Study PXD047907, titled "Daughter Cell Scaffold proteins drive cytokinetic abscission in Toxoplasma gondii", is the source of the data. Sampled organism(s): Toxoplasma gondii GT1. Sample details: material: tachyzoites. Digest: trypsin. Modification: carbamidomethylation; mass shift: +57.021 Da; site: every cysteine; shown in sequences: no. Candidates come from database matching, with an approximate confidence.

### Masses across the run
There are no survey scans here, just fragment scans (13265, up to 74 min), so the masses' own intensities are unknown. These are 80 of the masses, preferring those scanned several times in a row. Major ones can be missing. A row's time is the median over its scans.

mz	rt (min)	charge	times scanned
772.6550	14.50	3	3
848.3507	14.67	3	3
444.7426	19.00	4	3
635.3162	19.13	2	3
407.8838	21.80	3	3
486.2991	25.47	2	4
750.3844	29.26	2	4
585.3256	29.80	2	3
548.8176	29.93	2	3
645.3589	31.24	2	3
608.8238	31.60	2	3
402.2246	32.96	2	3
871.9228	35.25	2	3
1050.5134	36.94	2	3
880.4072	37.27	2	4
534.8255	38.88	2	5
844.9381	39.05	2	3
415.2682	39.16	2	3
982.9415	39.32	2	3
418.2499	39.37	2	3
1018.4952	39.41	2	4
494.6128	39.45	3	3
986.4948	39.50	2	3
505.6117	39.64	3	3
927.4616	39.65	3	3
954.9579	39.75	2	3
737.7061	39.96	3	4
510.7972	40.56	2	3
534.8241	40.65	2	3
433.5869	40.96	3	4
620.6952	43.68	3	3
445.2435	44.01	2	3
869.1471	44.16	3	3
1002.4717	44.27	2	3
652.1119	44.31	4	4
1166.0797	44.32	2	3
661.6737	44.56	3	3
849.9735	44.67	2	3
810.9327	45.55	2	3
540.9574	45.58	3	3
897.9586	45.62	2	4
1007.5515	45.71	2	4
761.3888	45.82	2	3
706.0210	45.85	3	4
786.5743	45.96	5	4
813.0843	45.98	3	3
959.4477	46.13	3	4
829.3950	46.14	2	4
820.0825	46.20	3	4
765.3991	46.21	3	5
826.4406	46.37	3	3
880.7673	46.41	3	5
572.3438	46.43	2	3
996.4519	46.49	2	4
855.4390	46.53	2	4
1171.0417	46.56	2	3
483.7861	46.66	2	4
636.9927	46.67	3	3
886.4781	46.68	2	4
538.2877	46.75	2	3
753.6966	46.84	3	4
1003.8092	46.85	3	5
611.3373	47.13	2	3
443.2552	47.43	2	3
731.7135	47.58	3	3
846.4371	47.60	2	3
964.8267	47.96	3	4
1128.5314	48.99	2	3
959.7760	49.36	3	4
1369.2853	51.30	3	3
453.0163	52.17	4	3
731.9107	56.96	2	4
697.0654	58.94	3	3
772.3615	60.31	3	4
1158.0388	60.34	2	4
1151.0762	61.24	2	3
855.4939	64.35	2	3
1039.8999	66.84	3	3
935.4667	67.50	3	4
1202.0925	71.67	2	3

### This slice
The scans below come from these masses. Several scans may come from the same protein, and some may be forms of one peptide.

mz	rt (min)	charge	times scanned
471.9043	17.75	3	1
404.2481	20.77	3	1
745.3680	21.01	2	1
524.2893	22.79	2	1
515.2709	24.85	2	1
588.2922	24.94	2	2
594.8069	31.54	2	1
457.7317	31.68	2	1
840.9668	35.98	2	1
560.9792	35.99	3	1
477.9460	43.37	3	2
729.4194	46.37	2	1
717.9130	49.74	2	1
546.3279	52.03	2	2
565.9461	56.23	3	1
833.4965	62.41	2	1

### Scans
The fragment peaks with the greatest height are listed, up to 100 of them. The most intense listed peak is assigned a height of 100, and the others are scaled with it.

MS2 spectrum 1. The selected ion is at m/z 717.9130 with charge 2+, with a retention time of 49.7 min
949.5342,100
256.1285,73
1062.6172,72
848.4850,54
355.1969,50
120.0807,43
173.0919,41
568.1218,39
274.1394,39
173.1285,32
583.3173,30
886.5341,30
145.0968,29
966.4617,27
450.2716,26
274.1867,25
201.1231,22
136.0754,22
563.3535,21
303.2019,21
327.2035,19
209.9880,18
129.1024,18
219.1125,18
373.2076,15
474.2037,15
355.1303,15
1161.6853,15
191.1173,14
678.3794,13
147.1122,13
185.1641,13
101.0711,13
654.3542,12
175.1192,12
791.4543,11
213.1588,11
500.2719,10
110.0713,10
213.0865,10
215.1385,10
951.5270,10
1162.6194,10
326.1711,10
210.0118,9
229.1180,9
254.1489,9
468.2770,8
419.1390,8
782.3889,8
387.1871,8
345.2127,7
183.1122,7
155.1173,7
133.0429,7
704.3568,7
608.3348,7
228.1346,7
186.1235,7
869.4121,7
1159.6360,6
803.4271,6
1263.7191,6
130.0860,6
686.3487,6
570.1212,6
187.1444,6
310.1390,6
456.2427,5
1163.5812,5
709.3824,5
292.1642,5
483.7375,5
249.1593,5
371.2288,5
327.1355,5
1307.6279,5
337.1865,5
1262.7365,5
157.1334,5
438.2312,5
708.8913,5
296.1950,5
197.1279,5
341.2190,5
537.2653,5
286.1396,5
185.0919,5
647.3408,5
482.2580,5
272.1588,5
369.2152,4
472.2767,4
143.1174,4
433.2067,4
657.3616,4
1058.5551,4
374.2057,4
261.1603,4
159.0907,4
Interpreted peaks: 120.0807 immonium F, 129.1024 y1-H2O+, 130.0860 y1-NH3+, 145.0968 a2+, 147.1122 y1+, 173.0919 b2+, 173.1285 TV-CO internal, 183.1122 TV-H2O internal, 185.1641 VI-CO internal, 187.1444 IT-CO internal, 197.1279 IT-H2O internal, 201.1231 TV internal, 213.1588 VI internal, 215.1385 IT internal, 229.1180 LD internal, 254.1489 ATV-H2O internal, 256.1285 b3-H2O+, 261.1603 LF internal, 272.1588 ATV internal, 274.1394 b3+, 286.1396 GLD internal, 303.2019 y3+, 345.2127 a4+, 355.1969 b4-H2O+, 371.2288 VITG internal, 373.2076 b4+, 387.1871 TGLD internal, 433.2067 DLFG internal, 450.2716 y4+, 468.2770 b5-H2O+, 563.3535 y5+, 678.3794 y6+, 848.4850 y8+, 949.5342 y9+, 1062.6172 y10+, 1161.6853 y11+, 1262.7365 y12+
Possible peptides:
1. TATVITGLDLFGVK (99%)
Protein: Translation initiation factor sui1 protein (TGGT1_257060, A0A125YVW8)

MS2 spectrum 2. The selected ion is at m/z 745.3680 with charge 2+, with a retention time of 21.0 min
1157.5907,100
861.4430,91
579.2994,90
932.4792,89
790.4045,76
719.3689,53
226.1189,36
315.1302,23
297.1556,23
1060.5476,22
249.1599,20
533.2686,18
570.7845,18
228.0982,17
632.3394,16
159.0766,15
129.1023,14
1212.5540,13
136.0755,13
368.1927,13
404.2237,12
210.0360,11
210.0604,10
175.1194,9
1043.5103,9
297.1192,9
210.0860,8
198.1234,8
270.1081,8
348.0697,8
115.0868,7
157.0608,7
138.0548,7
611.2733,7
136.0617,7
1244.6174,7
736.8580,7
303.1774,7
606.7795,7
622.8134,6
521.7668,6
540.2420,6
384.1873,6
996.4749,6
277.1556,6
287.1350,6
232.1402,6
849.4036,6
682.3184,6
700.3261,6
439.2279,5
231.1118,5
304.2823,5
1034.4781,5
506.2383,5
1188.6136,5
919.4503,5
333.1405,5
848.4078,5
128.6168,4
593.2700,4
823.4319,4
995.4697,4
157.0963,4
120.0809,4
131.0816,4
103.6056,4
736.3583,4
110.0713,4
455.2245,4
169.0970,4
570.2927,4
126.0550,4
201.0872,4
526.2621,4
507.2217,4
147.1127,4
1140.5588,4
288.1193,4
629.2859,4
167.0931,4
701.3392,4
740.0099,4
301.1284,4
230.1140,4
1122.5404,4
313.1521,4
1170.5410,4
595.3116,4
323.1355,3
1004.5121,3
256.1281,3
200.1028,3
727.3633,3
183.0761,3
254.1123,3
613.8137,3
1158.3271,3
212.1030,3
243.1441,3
Interpreted peaks: 131.0816 a2+, 159.0766 b2+, 175.1194 y1+, 198.1234 PQ-CO internal, 200.1028 QA internal, 212.1030 AAS-H2O internal, 226.1189 PQ internal, 228.0982 b3-H2O+, 230.1140 AAS internal, 232.1402 y2+, 297.1556 PQA internal, 303.1774 y3+, 313.1521 SPQ internal, 315.1302 b4-H2O+, 333.1405 b4+, 368.1927 PQAA internal, 384.1873 SPQA internal, 404.2237 y4+, 439.2279 PQAAA internal, 521.7668 y11-H2O++, 526.2621 PQAAAS internal, 533.2686 y5+, 540.2420 b6-H2O+, 570.2927 y12-H2O++, 570.7845 y12-NH3++, 579.2994 y12++, 611.2733 b7-H2O+, 613.8137 y13-H2O++, 622.8134 y13++, 629.2859 b7+, 632.3394 y6+, 682.3184 b8-H2O+, 700.3261 b8+, 701.3392 y15-NH3++, 719.3689 y7+, 736.3583 p-H2O++, 736.8580 p-NH3++, 790.4045 y8+, 861.4430 y9+, 932.4792 y10+, 1043.5103 y11-NH3+, 1060.5476 y11+, 1140.5588 y12-NH3+, 1157.5907 y12+, 1244.6174 y13+
Possible peptides:
1. ASSSPQAAASVETAGR (99%)
Protein: Adapter-related protein (TGGT1_244290, S7UFM1)

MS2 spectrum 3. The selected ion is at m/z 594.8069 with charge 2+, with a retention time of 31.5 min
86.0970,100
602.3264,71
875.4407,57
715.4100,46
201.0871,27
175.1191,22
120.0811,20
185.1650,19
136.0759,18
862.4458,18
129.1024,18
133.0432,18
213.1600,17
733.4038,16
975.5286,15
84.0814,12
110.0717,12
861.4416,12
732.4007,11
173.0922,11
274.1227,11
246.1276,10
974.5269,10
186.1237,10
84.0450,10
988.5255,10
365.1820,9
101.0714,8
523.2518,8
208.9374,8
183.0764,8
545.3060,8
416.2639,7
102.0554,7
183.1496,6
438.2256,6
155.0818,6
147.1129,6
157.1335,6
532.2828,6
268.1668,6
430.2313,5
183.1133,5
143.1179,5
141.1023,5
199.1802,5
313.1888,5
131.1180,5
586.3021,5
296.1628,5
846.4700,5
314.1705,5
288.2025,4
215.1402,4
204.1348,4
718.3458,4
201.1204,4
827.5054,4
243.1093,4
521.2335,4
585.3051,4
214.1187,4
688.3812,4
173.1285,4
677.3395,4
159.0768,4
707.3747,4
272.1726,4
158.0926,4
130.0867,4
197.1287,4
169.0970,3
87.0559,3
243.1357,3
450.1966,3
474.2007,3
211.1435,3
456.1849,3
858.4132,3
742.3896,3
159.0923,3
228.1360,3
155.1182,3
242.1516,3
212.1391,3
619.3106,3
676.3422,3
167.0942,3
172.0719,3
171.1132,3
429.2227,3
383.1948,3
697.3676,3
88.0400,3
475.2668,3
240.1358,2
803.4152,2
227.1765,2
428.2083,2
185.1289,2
Interpreted peaks: 84.0450 immonium E-H2O, 86.0970 immonium L/I, 101.0714 immonium Q, 102.0554 a1+, 133.0432 immonium C(cam), 143.1179 LG-CO internal, 157.1335 AI-CO internal, 158.0926 y1-NH3+, 171.1132 LG internal, 173.0922 a2+, 175.1191 y1+, 183.0764 b2-H2O+, 185.1289 AI internal, 201.0871 b2+, 242.1516 QI internal, 246.1276 IC-CO internal, 274.1227 IC internal, 288.2025 y2+, 296.1628 b3-H2O+, 314.1705 b3+, 416.2639 y3+, 429.2227 y7-H2O++, 438.2256 y7++, 474.2007 b4+, 545.3060 y4+, 585.3051 y5-NH3+, 602.3264 y5+, 715.4100 y6+, 858.4132 y7-NH3+, 875.4407 y7+, 988.5255 y8+
Possible peptides:
1. EAICLGEQIR (99%)
Protein: Putative translation initiation factor SUI1 (TGGT1_249370, S7V0U2)

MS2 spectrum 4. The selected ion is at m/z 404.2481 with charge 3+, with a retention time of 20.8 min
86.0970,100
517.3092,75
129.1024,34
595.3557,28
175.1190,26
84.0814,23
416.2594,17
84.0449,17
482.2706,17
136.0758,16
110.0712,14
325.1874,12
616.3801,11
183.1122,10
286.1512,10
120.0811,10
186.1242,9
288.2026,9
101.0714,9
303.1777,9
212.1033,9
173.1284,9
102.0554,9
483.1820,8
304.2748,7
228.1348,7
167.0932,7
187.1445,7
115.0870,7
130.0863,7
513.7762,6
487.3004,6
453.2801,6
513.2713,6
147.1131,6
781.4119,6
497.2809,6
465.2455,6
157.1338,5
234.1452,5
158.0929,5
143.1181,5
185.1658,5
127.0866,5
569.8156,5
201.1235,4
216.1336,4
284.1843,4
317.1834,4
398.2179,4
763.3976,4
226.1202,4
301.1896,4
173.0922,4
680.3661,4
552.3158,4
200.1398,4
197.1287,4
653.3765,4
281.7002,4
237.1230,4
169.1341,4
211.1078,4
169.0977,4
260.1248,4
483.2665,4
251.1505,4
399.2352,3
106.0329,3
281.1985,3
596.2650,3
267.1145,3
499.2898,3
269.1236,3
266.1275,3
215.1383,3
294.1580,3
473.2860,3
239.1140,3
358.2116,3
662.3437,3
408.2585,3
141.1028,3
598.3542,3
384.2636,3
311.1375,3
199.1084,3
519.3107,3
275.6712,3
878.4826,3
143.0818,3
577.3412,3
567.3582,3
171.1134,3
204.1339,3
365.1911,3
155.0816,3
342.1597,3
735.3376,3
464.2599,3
Interpreted peaks: 84.0449 immonium Q-NH3, 84.0814 immonium K-NH3, 86.0970 immonium L/I, 101.0714 immonium Q, 115.0870 a2+, 127.0866 b3-H2O++, 143.0818 b2+, 158.0929 y1-NH3+, 173.1284 VT-CO internal, 175.1190 y1+, 183.1122 VT-H2O internal, 187.1445 TI-CO internal, 197.1287 TI-H2O internal, 200.1398 AK internal, 201.1235 VT internal, 212.1033 PN internal, 215.1383 TI internal, 228.1348 NI internal, 286.1512 y2-NH3+, 303.1777 y2+, 325.1874 PNI internal, 399.2352 y3-NH3+, 416.2594 y3+, 453.2801 KPNI internal, 464.2599 b5-H2O+, 465.2455 b5-NH3+, 482.2706 b5+, 517.3092 y4+, 567.3582 a6+, 577.3412 b6-H2O+, 595.3557 b6+, 616.3801 y5+
Possible peptides:
1. AAKPNIVTIQR (99%)
Protein: Translation initiation factor sui1 protein (TGGT1_257060, A0A125YVW8)

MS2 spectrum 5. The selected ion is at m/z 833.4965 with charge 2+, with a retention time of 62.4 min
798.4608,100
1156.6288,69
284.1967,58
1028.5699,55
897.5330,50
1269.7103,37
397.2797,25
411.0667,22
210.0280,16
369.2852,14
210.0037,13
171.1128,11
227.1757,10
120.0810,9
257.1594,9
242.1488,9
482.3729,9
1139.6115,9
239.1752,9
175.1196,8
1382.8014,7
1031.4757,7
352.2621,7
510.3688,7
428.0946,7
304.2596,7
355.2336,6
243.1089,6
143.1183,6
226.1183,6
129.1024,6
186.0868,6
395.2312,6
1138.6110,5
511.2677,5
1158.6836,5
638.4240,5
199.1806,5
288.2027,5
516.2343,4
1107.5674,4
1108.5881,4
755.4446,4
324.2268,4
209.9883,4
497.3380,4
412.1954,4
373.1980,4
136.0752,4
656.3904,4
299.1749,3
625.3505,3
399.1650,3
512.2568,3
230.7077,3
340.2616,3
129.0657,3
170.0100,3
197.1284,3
Interpreted peaks: 143.1183 a2+, 171.1128 b2+, 175.1196 y1+, 197.1284 VP internal, 199.1806 LL-CO internal, 227.1757 LL internal, 242.1488 LQ internal, 284.1967 b3+, 288.2027 y2+, 340.2616 LLL internal, 355.2336 LLQ internal, 369.2852 a4+, 397.2797 b4+, 412.1954 PWQ internal, 482.3729 a5+, 510.3688 b5+, 511.2677 VPWQ internal, 638.4240 b6+, 798.4608 y6+, 897.5330 y7+, 1028.5699 y8+, 1139.6115 y9-NH3+, 1156.6288 y9+, 1269.7103 y10+, 1382.8014 y11+
Possible peptides:
1. GLLLLQMVPWQVLR (99%)
Protein: Adapter-related protein (TGGT1_244290, S7UFM1)

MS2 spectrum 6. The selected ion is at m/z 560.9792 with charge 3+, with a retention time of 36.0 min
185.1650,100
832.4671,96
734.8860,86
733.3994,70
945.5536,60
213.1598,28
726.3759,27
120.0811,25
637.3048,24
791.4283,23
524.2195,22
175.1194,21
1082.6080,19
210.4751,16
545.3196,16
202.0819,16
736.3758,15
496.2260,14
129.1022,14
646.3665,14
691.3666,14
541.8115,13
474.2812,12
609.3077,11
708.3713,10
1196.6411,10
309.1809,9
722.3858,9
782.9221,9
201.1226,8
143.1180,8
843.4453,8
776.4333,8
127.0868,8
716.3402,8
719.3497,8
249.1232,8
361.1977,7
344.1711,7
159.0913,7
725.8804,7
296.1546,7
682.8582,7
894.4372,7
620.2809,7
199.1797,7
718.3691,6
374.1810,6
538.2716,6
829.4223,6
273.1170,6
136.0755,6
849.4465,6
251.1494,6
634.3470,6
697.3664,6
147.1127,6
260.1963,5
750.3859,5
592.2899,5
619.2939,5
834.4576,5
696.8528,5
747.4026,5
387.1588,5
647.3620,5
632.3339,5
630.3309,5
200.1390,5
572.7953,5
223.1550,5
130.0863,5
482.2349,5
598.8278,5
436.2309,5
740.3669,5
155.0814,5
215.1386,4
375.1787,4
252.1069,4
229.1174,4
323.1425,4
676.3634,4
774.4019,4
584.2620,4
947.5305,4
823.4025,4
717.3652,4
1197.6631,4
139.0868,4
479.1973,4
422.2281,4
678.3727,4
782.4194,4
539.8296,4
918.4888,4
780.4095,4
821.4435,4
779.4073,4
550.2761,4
Interpreted peaks: 159.0913 immonium W, 175.1194 y1+, 185.1650 a2+, 201.1226 LS internal, 202.0819 SN internal, 213.1598 b2+, 223.1550 HL-CO internal, 251.1494 HL internal, 252.1069 NH internal, 273.1170 SNA internal, 344.1711 y2-NH3+, 361.1977 y2+, 387.1588 SNAN internal, 436.2309 ANHL internal, 474.2812 y3+, 541.8115 y9++, 545.3196 y4+, 598.8278 y10++, 634.3470 y11++, 646.3665 y5+, 682.8582 y12-NH3++, 691.3666 y12++, 718.3691 b7-H2O+, 719.3497 b7-NH3+, 725.8804 y13-H2O++, 726.3759 y13-NH3++, 733.3994 y6+, 734.8860 y13++, 736.3758 b7+, 782.4194 y14-H2O++, 782.9221 y14-NH3++, 791.4283 y14++, 832.4671 y7+, 945.5536 y8+, 1082.6080 y9+, 1196.6411 y10+
Possible peptides:
1. VLSNANHLVSTALWR (99%)
Protein: Rhoptry protein ROP8 (TGGT1_363030, A0A125YM50)

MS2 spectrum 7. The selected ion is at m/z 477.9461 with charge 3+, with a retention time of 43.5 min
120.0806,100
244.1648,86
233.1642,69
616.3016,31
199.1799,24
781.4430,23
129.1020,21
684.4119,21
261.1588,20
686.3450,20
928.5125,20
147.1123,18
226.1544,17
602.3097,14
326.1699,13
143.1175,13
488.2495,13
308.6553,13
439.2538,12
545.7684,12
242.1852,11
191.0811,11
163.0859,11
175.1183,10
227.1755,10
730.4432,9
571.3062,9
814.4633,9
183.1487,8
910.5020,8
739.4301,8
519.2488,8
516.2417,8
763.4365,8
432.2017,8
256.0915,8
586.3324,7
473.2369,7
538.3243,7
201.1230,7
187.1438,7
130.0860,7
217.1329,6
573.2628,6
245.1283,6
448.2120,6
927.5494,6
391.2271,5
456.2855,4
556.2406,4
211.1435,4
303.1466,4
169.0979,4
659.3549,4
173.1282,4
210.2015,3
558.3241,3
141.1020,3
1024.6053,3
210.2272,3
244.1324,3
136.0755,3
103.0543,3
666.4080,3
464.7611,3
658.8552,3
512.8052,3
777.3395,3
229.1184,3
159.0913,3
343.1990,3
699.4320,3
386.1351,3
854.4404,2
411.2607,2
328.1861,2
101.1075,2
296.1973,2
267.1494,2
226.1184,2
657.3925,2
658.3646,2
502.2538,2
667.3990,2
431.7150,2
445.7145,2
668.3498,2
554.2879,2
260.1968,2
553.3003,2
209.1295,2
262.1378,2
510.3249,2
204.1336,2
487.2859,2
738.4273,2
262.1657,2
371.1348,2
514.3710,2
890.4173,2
Interpreted peaks: 101.1075 immonium K, 120.0806 immonium F, 129.1020 y1-H2O+, 130.0860 y1-NH3+, 147.1123 y1+, 226.1544 y2-H2O+, 233.1642 a2+, 244.1648 y2+, 261.1588 b2+, 326.1699 PID internal, 328.1861 DLV internal, 343.1990 VKD internal, 391.2271 y10+++, 439.2538 PIDL internal, 473.2369 FPID internal, 487.2859 y4+, 512.8052 y9++, 538.3243 PIDLV internal, 586.3324 y10++, 699.4320 y6+, 814.4633 y7+, 927.5494 y8+, 1024.6053 y9+
Possible peptides:
1. FIFPIDLVKDPK (99%)
Protein: Rhoptry protein ROP8 (TGGT1_363030, A0A125YM50)

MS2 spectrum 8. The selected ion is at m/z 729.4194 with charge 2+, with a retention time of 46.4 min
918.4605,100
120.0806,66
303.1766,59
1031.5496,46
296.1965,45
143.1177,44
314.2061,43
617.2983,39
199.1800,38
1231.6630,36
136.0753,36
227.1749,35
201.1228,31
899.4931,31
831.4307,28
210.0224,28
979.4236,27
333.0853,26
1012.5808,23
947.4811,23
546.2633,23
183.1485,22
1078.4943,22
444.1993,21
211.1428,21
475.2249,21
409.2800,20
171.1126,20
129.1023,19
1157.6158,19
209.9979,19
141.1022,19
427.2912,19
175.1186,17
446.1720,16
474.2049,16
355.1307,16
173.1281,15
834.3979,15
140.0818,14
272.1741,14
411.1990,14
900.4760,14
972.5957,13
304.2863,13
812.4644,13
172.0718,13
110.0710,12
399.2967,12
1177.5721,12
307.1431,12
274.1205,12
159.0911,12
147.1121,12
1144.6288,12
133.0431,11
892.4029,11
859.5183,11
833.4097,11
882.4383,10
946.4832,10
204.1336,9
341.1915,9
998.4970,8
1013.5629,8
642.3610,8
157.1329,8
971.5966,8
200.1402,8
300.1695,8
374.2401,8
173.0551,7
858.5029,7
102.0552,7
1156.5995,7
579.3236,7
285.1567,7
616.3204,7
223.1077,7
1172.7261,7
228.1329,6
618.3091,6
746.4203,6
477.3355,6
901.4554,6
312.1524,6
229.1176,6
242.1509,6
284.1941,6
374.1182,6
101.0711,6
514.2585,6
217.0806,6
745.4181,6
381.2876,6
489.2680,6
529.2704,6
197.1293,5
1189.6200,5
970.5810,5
Interpreted peaks: 101.0711 immonium Q, 175.1186 y1+, 199.1800 a2+, 227.1749 b2+, 296.1965 b3-H2O+, 303.1766 y2+, 314.2061 b3+, 399.2967 a4+, 409.2800 b4-H2O+, 427.2912 b4+, 475.2249 y4+, 546.2633 y5+, 617.2983 y6+, 831.4307 y8+, 918.4605 y9+, 1031.5496 y10+, 1144.6288 y11+, 1231.6630 y12+
Possible peptides:
1. ILSLLSTLAAGDQR (99%)
Protein: Adapter-related protein (TGGT1_244290, S7UFM1)
Probable co-eluting peptide: GIISYTDEEVVSSDFVHCK, 3+, precursor 729.01. Ions: 147.1121 y1+, 171.1126 b2+, 284.1941 b3+, 307.1431 y2+, 444.1993 y3+, 979.4236 y8+, 1078.4943 y9+, 1177.5721 y10+

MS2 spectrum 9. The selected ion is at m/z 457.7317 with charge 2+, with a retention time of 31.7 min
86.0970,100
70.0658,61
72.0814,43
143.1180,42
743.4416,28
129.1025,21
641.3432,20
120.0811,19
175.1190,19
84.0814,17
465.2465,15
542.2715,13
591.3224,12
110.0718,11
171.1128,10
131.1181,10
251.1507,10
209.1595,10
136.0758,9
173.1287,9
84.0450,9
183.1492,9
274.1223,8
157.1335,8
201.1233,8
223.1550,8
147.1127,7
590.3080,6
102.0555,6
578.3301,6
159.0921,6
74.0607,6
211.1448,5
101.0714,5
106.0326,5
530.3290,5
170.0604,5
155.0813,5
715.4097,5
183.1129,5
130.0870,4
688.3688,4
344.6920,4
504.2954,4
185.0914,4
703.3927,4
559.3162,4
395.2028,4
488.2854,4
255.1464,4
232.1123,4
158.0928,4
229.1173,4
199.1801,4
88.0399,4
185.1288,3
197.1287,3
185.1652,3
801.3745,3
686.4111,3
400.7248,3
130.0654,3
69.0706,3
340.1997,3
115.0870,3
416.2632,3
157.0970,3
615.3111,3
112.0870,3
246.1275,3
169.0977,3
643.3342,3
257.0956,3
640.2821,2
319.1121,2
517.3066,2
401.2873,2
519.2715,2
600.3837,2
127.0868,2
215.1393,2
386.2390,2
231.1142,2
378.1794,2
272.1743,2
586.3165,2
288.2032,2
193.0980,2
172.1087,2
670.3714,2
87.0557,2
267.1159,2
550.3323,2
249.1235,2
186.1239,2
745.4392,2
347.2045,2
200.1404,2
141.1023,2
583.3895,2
Interpreted peaks: 72.0814 immonium V, 86.0970 immonium L/I, 112.0870 immonium R-NH3, 120.0811 immonium F, 136.0758 immonium Y, 158.0928 y1-NH3+, 175.1190 y1+, 246.1275 a2+, 274.1223 b2+, 378.1794 y3-NH3+, 395.2028 y3+, 542.2715 y4+, 641.3432 y5+, 801.3745 y6+
Possible peptides:
1. LCVFYGR (98%)
Protein: Adapter-related protein (TGGT1_244290, S7UFM1)

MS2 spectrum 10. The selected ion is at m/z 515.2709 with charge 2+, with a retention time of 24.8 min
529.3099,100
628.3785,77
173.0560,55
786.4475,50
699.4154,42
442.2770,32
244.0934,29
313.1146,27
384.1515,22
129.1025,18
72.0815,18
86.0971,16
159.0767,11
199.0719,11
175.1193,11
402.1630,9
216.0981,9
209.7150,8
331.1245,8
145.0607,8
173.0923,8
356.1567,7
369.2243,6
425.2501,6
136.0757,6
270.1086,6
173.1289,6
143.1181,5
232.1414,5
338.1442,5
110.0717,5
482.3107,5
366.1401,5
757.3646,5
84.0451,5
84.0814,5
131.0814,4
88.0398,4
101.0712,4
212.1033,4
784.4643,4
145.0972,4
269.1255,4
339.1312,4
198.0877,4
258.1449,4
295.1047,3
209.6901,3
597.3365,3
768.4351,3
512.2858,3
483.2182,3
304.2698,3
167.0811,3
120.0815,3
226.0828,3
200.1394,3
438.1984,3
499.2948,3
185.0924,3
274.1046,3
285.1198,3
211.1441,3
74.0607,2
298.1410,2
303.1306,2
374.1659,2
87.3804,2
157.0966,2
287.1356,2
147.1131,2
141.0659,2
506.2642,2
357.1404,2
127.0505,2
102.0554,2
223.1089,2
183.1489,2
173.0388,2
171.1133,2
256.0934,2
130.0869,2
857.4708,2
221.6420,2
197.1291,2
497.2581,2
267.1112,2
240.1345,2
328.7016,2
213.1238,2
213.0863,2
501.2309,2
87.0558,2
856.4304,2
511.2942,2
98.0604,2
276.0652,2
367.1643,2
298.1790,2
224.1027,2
Interpreted peaks: 72.0815 immonium V, 86.0971 immonium L/I, 88.0398 a1+, 131.0814 AS-CO internal, 141.0659 AS-H2O internal, 143.1181 AV-CO internal, 145.0607 a2+, 157.0966 SP-CO internal, 159.0767 AS internal, 167.0811 SP-H2O internal, 171.1133 AV internal, 173.0560 b2+, 175.1193 y1+, 183.1489 PI-CO internal, 185.0924 SP internal, 211.1441 PI internal, 216.0981 a3+, 226.0828 b3-H2O+, 232.1414 y2+, 240.1345 SAV-H2O internal, 244.0934 b3+, 258.1449 SAV internal, 287.1356 GASA internal, 298.1790 SPI internal, 303.1306 a4+, 313.1146 b4-H2O+, 331.1245 b4+, 374.1659 a5+, 384.1515 b5-H2O+, 402.1630 b5+, 425.2501 y4-NH3+, 442.2770 y4+, 483.2182 b6-H2O+, 501.2309 b6+, 506.2642 p-H2O++, 511.2942 y5-H2O+, 512.2858 y5-NH3+, 529.3099 y5+, 628.3785 y6+, 699.4154 y7+, 768.4351 y8-H2O+, 786.4475 y8+
Possible peptides:
1. DGASAVSPIGR (99%)
Protein: Rhoptry protein ROP8 (TGGT1_363030, A0A125YM50)

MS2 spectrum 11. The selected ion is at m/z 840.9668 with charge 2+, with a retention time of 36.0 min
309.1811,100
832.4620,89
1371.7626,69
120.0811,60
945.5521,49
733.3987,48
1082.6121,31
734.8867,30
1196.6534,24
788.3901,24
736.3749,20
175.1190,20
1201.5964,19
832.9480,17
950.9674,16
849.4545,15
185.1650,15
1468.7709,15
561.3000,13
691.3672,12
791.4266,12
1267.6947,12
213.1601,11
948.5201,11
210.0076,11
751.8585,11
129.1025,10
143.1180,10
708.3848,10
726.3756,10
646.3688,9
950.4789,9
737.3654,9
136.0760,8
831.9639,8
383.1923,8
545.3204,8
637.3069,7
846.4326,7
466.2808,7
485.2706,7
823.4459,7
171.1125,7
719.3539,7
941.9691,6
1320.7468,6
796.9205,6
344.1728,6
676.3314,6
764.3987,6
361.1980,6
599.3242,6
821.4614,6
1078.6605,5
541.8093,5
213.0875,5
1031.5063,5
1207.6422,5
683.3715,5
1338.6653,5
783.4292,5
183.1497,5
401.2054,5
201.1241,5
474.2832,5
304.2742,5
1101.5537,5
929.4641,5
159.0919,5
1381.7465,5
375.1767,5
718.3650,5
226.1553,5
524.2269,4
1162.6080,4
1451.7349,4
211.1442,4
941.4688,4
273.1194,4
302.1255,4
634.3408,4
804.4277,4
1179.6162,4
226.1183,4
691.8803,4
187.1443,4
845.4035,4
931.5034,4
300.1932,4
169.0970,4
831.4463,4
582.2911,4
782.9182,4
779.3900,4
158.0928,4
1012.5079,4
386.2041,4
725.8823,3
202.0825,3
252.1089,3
Same neutral mass as scan 6, in a different charge state and at about the same time. Shared peaks include that scan's y8+, y9+, y9++, y10+, y11++, y12++, y13++ and y14++.
Interpreted peaks: 158.0928 y1-NH3+, 159.0919 immonium W, 175.1190 y1+, 185.1650 a2+, 201.1241 LS internal, 202.0825 SN internal, 213.1601 b2+, 252.1089 NH internal, 273.1194 SNA internal, 300.1932 b3+, 344.1728 y2-NH3+, 361.1980 y2+, 386.2041 LSNA internal, 474.2832 y3+, 485.2706 b5+, 541.8093 y9++, 545.3204 y4+, 582.2911 b6-NH3+, 634.3408 y11++, 646.3688 y5+, 691.3672 y12++, 718.3650 b7-H2O+, 719.3539 b7-NH3+, 725.8823 y13-H2O++, 726.3756 y13-NH3++, 733.3987 y6+, 734.8867 y13++, 736.3749 b7+, 782.9182 y14-NH3++, 791.4266 y14++, 821.4614 a8+, 831.4463 b8-H2O+, 831.9639 p-H2O++, 832.4620 y7+, 849.4545 b8+, 931.5034 b9-NH3+, 945.5521 y8+, 948.5201 b9+, 1082.6121 y9+, 1179.6162 y10-NH3+, 1196.6534 y10+, 1207.6422 b12+, 1267.6947 y11+, 1381.7465 y12+, 1451.7349 y13-NH3+, 1468.7709 y13+
Possible peptides:
1. VLSNANHLVSTALWR (99%)
Protein: Rhoptry protein ROP8 (TGGT1_363030, A0A125YM50)

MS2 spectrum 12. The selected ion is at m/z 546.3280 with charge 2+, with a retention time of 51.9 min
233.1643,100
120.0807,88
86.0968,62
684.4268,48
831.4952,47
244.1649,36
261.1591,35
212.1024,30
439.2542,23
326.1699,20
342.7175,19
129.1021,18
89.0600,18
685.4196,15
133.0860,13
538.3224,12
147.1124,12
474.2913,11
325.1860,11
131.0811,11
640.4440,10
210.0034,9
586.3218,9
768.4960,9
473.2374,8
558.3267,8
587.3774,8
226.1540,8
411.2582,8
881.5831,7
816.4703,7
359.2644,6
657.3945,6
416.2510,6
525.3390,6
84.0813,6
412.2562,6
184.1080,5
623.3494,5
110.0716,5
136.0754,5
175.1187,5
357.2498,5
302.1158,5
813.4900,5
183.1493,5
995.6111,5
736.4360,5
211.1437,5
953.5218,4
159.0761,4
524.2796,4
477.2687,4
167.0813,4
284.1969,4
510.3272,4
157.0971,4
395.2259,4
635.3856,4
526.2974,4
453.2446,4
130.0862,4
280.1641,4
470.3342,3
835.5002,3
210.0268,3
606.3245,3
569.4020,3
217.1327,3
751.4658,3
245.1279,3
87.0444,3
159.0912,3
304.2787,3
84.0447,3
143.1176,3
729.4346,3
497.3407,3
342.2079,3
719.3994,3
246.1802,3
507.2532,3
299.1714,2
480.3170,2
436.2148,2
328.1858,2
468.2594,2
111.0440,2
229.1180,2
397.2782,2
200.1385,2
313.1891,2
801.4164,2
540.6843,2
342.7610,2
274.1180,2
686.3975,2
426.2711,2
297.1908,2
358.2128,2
Against scan 7, this peptide measures about 340.18 Da lighter. Shared peaks include scan 7's b2+ and y1+. Shifted by that mass, divided by the ion's charge: that scan's y6+ to 359.2644 (y3+ here), y7+ to 474.2913 (y4+ here), y8+ to 587.3774 (y5+ here), y9+ to 684.4268 (y6+ here), y9++ to 342.7175 (y6++ here).
Interpreted peaks: 84.0813 immonium K-NH3, 86.0968 immonium L/I, 120.0807 immonium F, 129.1021 y1-H2O+, 130.0862 y1-NH3+, 147.1124 y1+, 183.1493 PI-CO internal, 211.1437 PI internal, 217.1327 FP-CO internal, 229.1180 ID internal, 233.1643 a2+, 245.1279 FP internal, 246.1802 y2+, 261.1591 b2+, 326.1699 PID internal, 328.1858 DLV internal, 342.7175 y6++, 358.2128 IFP internal, 359.2644 y3+, 416.2510 y7++, 439.2542 PIDL internal, 473.2374 FPID internal, 474.2913 y4+, 538.3224 PIDLV internal, 587.3774 y5+, 684.4268 y6+, 813.4900 y7-H2O+, 831.4952 y7+
Possible peptides:
1. FIFPIDLVK (99%)
Protein: Rhoptry protein ROP8 (TGGT1_363030, A0A125YM50)

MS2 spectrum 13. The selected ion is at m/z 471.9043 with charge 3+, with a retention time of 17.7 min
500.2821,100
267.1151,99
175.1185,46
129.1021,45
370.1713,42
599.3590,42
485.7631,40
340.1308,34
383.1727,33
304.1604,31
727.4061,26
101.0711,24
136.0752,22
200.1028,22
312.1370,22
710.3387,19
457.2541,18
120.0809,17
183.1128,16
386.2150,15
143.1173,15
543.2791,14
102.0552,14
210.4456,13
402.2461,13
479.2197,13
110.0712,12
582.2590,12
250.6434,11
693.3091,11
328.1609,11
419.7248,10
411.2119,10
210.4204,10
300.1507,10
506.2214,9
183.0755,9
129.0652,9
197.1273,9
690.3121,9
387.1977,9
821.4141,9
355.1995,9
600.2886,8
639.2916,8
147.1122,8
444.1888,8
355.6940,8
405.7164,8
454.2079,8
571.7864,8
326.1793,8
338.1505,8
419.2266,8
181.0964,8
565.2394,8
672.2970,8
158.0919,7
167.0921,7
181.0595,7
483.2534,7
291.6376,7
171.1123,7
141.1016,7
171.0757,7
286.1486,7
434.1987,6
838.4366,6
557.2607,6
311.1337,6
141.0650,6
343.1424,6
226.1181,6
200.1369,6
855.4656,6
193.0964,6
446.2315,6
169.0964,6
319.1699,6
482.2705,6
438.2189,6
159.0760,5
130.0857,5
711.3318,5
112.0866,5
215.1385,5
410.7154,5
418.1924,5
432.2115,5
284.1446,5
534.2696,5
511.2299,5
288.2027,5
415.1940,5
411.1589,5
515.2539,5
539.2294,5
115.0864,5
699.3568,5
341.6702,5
Interpreted peaks: no assignments
Possible peptides: not identified

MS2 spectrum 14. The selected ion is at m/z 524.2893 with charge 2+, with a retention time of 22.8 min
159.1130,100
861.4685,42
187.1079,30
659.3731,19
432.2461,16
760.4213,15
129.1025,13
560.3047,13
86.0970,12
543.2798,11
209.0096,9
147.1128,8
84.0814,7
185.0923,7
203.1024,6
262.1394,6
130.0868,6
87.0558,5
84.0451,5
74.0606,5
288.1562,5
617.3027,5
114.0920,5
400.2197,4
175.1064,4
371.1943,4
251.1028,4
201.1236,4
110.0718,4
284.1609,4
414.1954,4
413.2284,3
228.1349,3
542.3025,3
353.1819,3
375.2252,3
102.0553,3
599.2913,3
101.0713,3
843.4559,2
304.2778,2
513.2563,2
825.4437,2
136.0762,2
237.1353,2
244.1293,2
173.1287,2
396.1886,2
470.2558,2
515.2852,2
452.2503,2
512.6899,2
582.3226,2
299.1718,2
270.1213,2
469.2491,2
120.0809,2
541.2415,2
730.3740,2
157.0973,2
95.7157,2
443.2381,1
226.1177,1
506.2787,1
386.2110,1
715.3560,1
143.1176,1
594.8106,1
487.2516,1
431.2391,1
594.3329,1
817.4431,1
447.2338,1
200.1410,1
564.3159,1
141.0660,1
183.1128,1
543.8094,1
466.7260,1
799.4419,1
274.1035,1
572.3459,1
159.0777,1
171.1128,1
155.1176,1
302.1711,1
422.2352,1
Interpreted peaks: 74.0606 immonium T, 84.0451 immonium Q-NH3, 84.0814 immonium K-NH3, 86.0970 immonium L/I, 101.0713 immonium Q, 129.1025 y1-H2O+, 130.0868 y1-NH3+, 143.1176 GL-CO internal, 147.1128 y1+, 159.1130 a2+, 171.1128 GL internal, 173.1287 VT-CO internal, 175.1064 TT-CO internal, 183.1128 VT-H2O internal, 185.0923 TT-H2O internal, 187.1079 b2+, 200.1410 VQ-CO internal, 201.1236 VT internal, 203.1024 TT internal, 228.1349 VQ internal, 244.1293 y2-H2O+, 262.1394 y2+, 284.1609 VTT-H2O internal, 288.1562 b3+, 299.1718 QGL internal, 302.1711 VTT internal, 371.1943 b4-H2O+, 375.2252 y3+, 422.2352 y8-H2O++, 431.2391 y8++, 432.2461 y4+, 515.2852 p-H2O++, 543.2798 y5-NH3+, 560.3047 y5+, 659.3731 y6+, 760.4213 y7+, 843.4559 y8-H2O+, 861.4685 y8+
Possible peptides:
1. SVTTVQGLDK (99%)
Protein: Putative translation initiation factor SUI1 (TGGT1_249370, S7V0U2)

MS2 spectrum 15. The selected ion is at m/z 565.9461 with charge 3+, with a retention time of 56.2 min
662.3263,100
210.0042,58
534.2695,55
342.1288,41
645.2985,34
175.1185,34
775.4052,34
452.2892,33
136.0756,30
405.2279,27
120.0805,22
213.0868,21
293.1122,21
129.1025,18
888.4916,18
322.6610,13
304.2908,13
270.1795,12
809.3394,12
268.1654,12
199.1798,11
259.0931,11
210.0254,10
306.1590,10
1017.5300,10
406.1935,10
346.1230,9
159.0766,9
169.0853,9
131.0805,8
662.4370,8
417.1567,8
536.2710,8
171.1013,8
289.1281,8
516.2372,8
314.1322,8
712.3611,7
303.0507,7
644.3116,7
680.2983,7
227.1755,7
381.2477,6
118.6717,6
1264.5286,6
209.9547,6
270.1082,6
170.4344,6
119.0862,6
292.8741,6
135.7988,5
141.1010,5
Interpreted peaks: 131.0805 a2+, 136.0756 immonium Y, 159.0766 b2+, 175.1185 y1+, 199.1798 LL-CO internal, 227.1755 LL internal, 259.0931 EE internal, 270.1082 b3-H2O+, 289.1281 y2-NH3+, 293.1122 YE internal, 306.1590 y2+, 322.6610 y5-H2O++, 346.1230 SEE internal, 405.2279 y3+, 406.1935 YEL internal, 417.1567 b4+, 516.2372 b5+, 534.2695 y4+, 644.3116 y5-H2O+, 645.2985 y5-NH3+, 662.3263 y5+, 775.4052 y6+, 888.4916 y7+, 1017.5300 y8+
Possible peptides:
1. ASEEVYELLQEVMR (99%)
Protein: Adapter-related protein (TGGT1_244290, S7UFM1)

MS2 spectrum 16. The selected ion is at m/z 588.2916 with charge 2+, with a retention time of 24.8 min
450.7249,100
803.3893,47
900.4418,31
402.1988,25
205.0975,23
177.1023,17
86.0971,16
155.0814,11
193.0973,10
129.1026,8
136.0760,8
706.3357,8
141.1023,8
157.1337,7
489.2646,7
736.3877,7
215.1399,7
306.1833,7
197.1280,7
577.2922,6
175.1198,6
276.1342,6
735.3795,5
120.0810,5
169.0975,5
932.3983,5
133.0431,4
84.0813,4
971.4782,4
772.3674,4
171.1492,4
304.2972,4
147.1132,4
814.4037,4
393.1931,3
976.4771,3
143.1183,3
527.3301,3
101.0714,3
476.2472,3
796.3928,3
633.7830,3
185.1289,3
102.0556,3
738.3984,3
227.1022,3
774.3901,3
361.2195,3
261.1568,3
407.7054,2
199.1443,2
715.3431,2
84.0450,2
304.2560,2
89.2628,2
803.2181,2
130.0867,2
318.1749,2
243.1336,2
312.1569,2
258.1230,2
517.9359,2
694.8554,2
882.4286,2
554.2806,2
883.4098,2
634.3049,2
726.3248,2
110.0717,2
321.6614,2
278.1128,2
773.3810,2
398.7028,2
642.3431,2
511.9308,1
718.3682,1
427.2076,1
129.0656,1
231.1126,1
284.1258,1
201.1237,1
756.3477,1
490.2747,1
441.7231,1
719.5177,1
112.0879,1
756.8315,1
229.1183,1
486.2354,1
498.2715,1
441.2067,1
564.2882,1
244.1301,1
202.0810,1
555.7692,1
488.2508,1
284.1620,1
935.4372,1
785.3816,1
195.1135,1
Interpreted peaks: 84.0450 immonium E-H2O, 102.0556 immonium E, 112.0879 immonium R-NH3, 120.0810 immonium F, 141.1023 AP-CO internal, 169.0975 AP internal, 175.1198 y1+, 177.1023 a2+, 195.1135 PP internal, 205.0975 b2+, 227.1022 PE internal, 258.1230 b3-H2O+, 276.1342 b3+, 393.1931 y7-H2O++, 402.1988 y7++, 441.7231 y8-H2O++, 450.7249 y8++, 476.2472 y4+, 577.2922 y5+, 706.3357 y6+, 785.3816 y7-H2O+, 803.3893 y7+, 882.4286 y8-H2O+, 883.4098 y8-NH3+, 900.4418 y8+, 971.4782 y9+
Possible peptides:
1. GFAPPETTAER (99%)
Protein: Rhoptry protein ROP8 (TGGT1_363030, A0A125YM50)

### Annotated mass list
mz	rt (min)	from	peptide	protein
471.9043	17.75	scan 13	unknown	-
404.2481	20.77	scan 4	AAKPNIVTIQR	Translation initiation factor sui1 protein (A0A125YVW8)
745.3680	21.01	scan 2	ASSSPQAAASVETAGR	Adapter-related protein (S7UFM1)
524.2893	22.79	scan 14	SVTTVQGLDK	Putative translation initiation factor SUI1 (S7V0U2)
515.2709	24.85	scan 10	DGASAVSPIGR	Rhoptry protein ROP8 (A0A125YM50)
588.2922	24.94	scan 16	GFAPPETTAER	Rhoptry protein ROP8 (A0A125YM50)
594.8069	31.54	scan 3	EAICLGEQIR	Putative translation initiation factor SUI1 (S7V0U2)
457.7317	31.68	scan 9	LCVFYGR	Adapter-related protein (S7UFM1)
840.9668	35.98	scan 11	VLSNANHLVSTALWR	Rhoptry protein ROP8 (A0A125YM50)
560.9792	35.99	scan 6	VLSNANHLVSTALWR	Rhoptry protein ROP8 (A0A125YM50)
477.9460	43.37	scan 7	FIFPIDLVKDPK	Rhoptry protein ROP8 (A0A125YM50)
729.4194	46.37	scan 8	ILSLLSTLAAGDQR	Adapter-related protein (S7UFM1)
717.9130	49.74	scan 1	TATVITGLDLFGVK	Translation initiation factor sui1 protein (A0A125YVW8)
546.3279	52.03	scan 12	FIFPIDLVK	Rhoptry protein ROP8 (A0A125YM50)
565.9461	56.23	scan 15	ASEEVYELLQEVMR	Adapter-related protein (S7UFM1)
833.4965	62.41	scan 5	GLLLLQMVPWQVLR	Adapter-related protein (S7UFM1)

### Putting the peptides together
- Scans 1 and 4: 2 peptides of Translation initiation factor sui1 protein (TGGT1_257060, A0A125YVW8). These scans cover residues 191-201 and 209-222 of its 282 residues.
- Scans 2, 5, 8, 9 and 15: 5 peptides of Adapter-related protein (TGGT1_244290, S7UFM1). These scans cover residues 286-313, 597-603, 653-666 and 820-835 of its 1116 residues.
- Scans 3 and 14: 2 peptides of Putative translation initiation factor SUI1 (TGGT1_249370, S7V0U2). These scans cover residues 255-264 and 312-321 of its 325 residues.
- Scans 6, 7, 10, 11, 12 and 16: 5 peptides of Rhoptry protein ROP8 (TGGT1_363030, A0A125YM50). These scans cover residues 221-235, 323-334 and 434-455 of its 561 residues.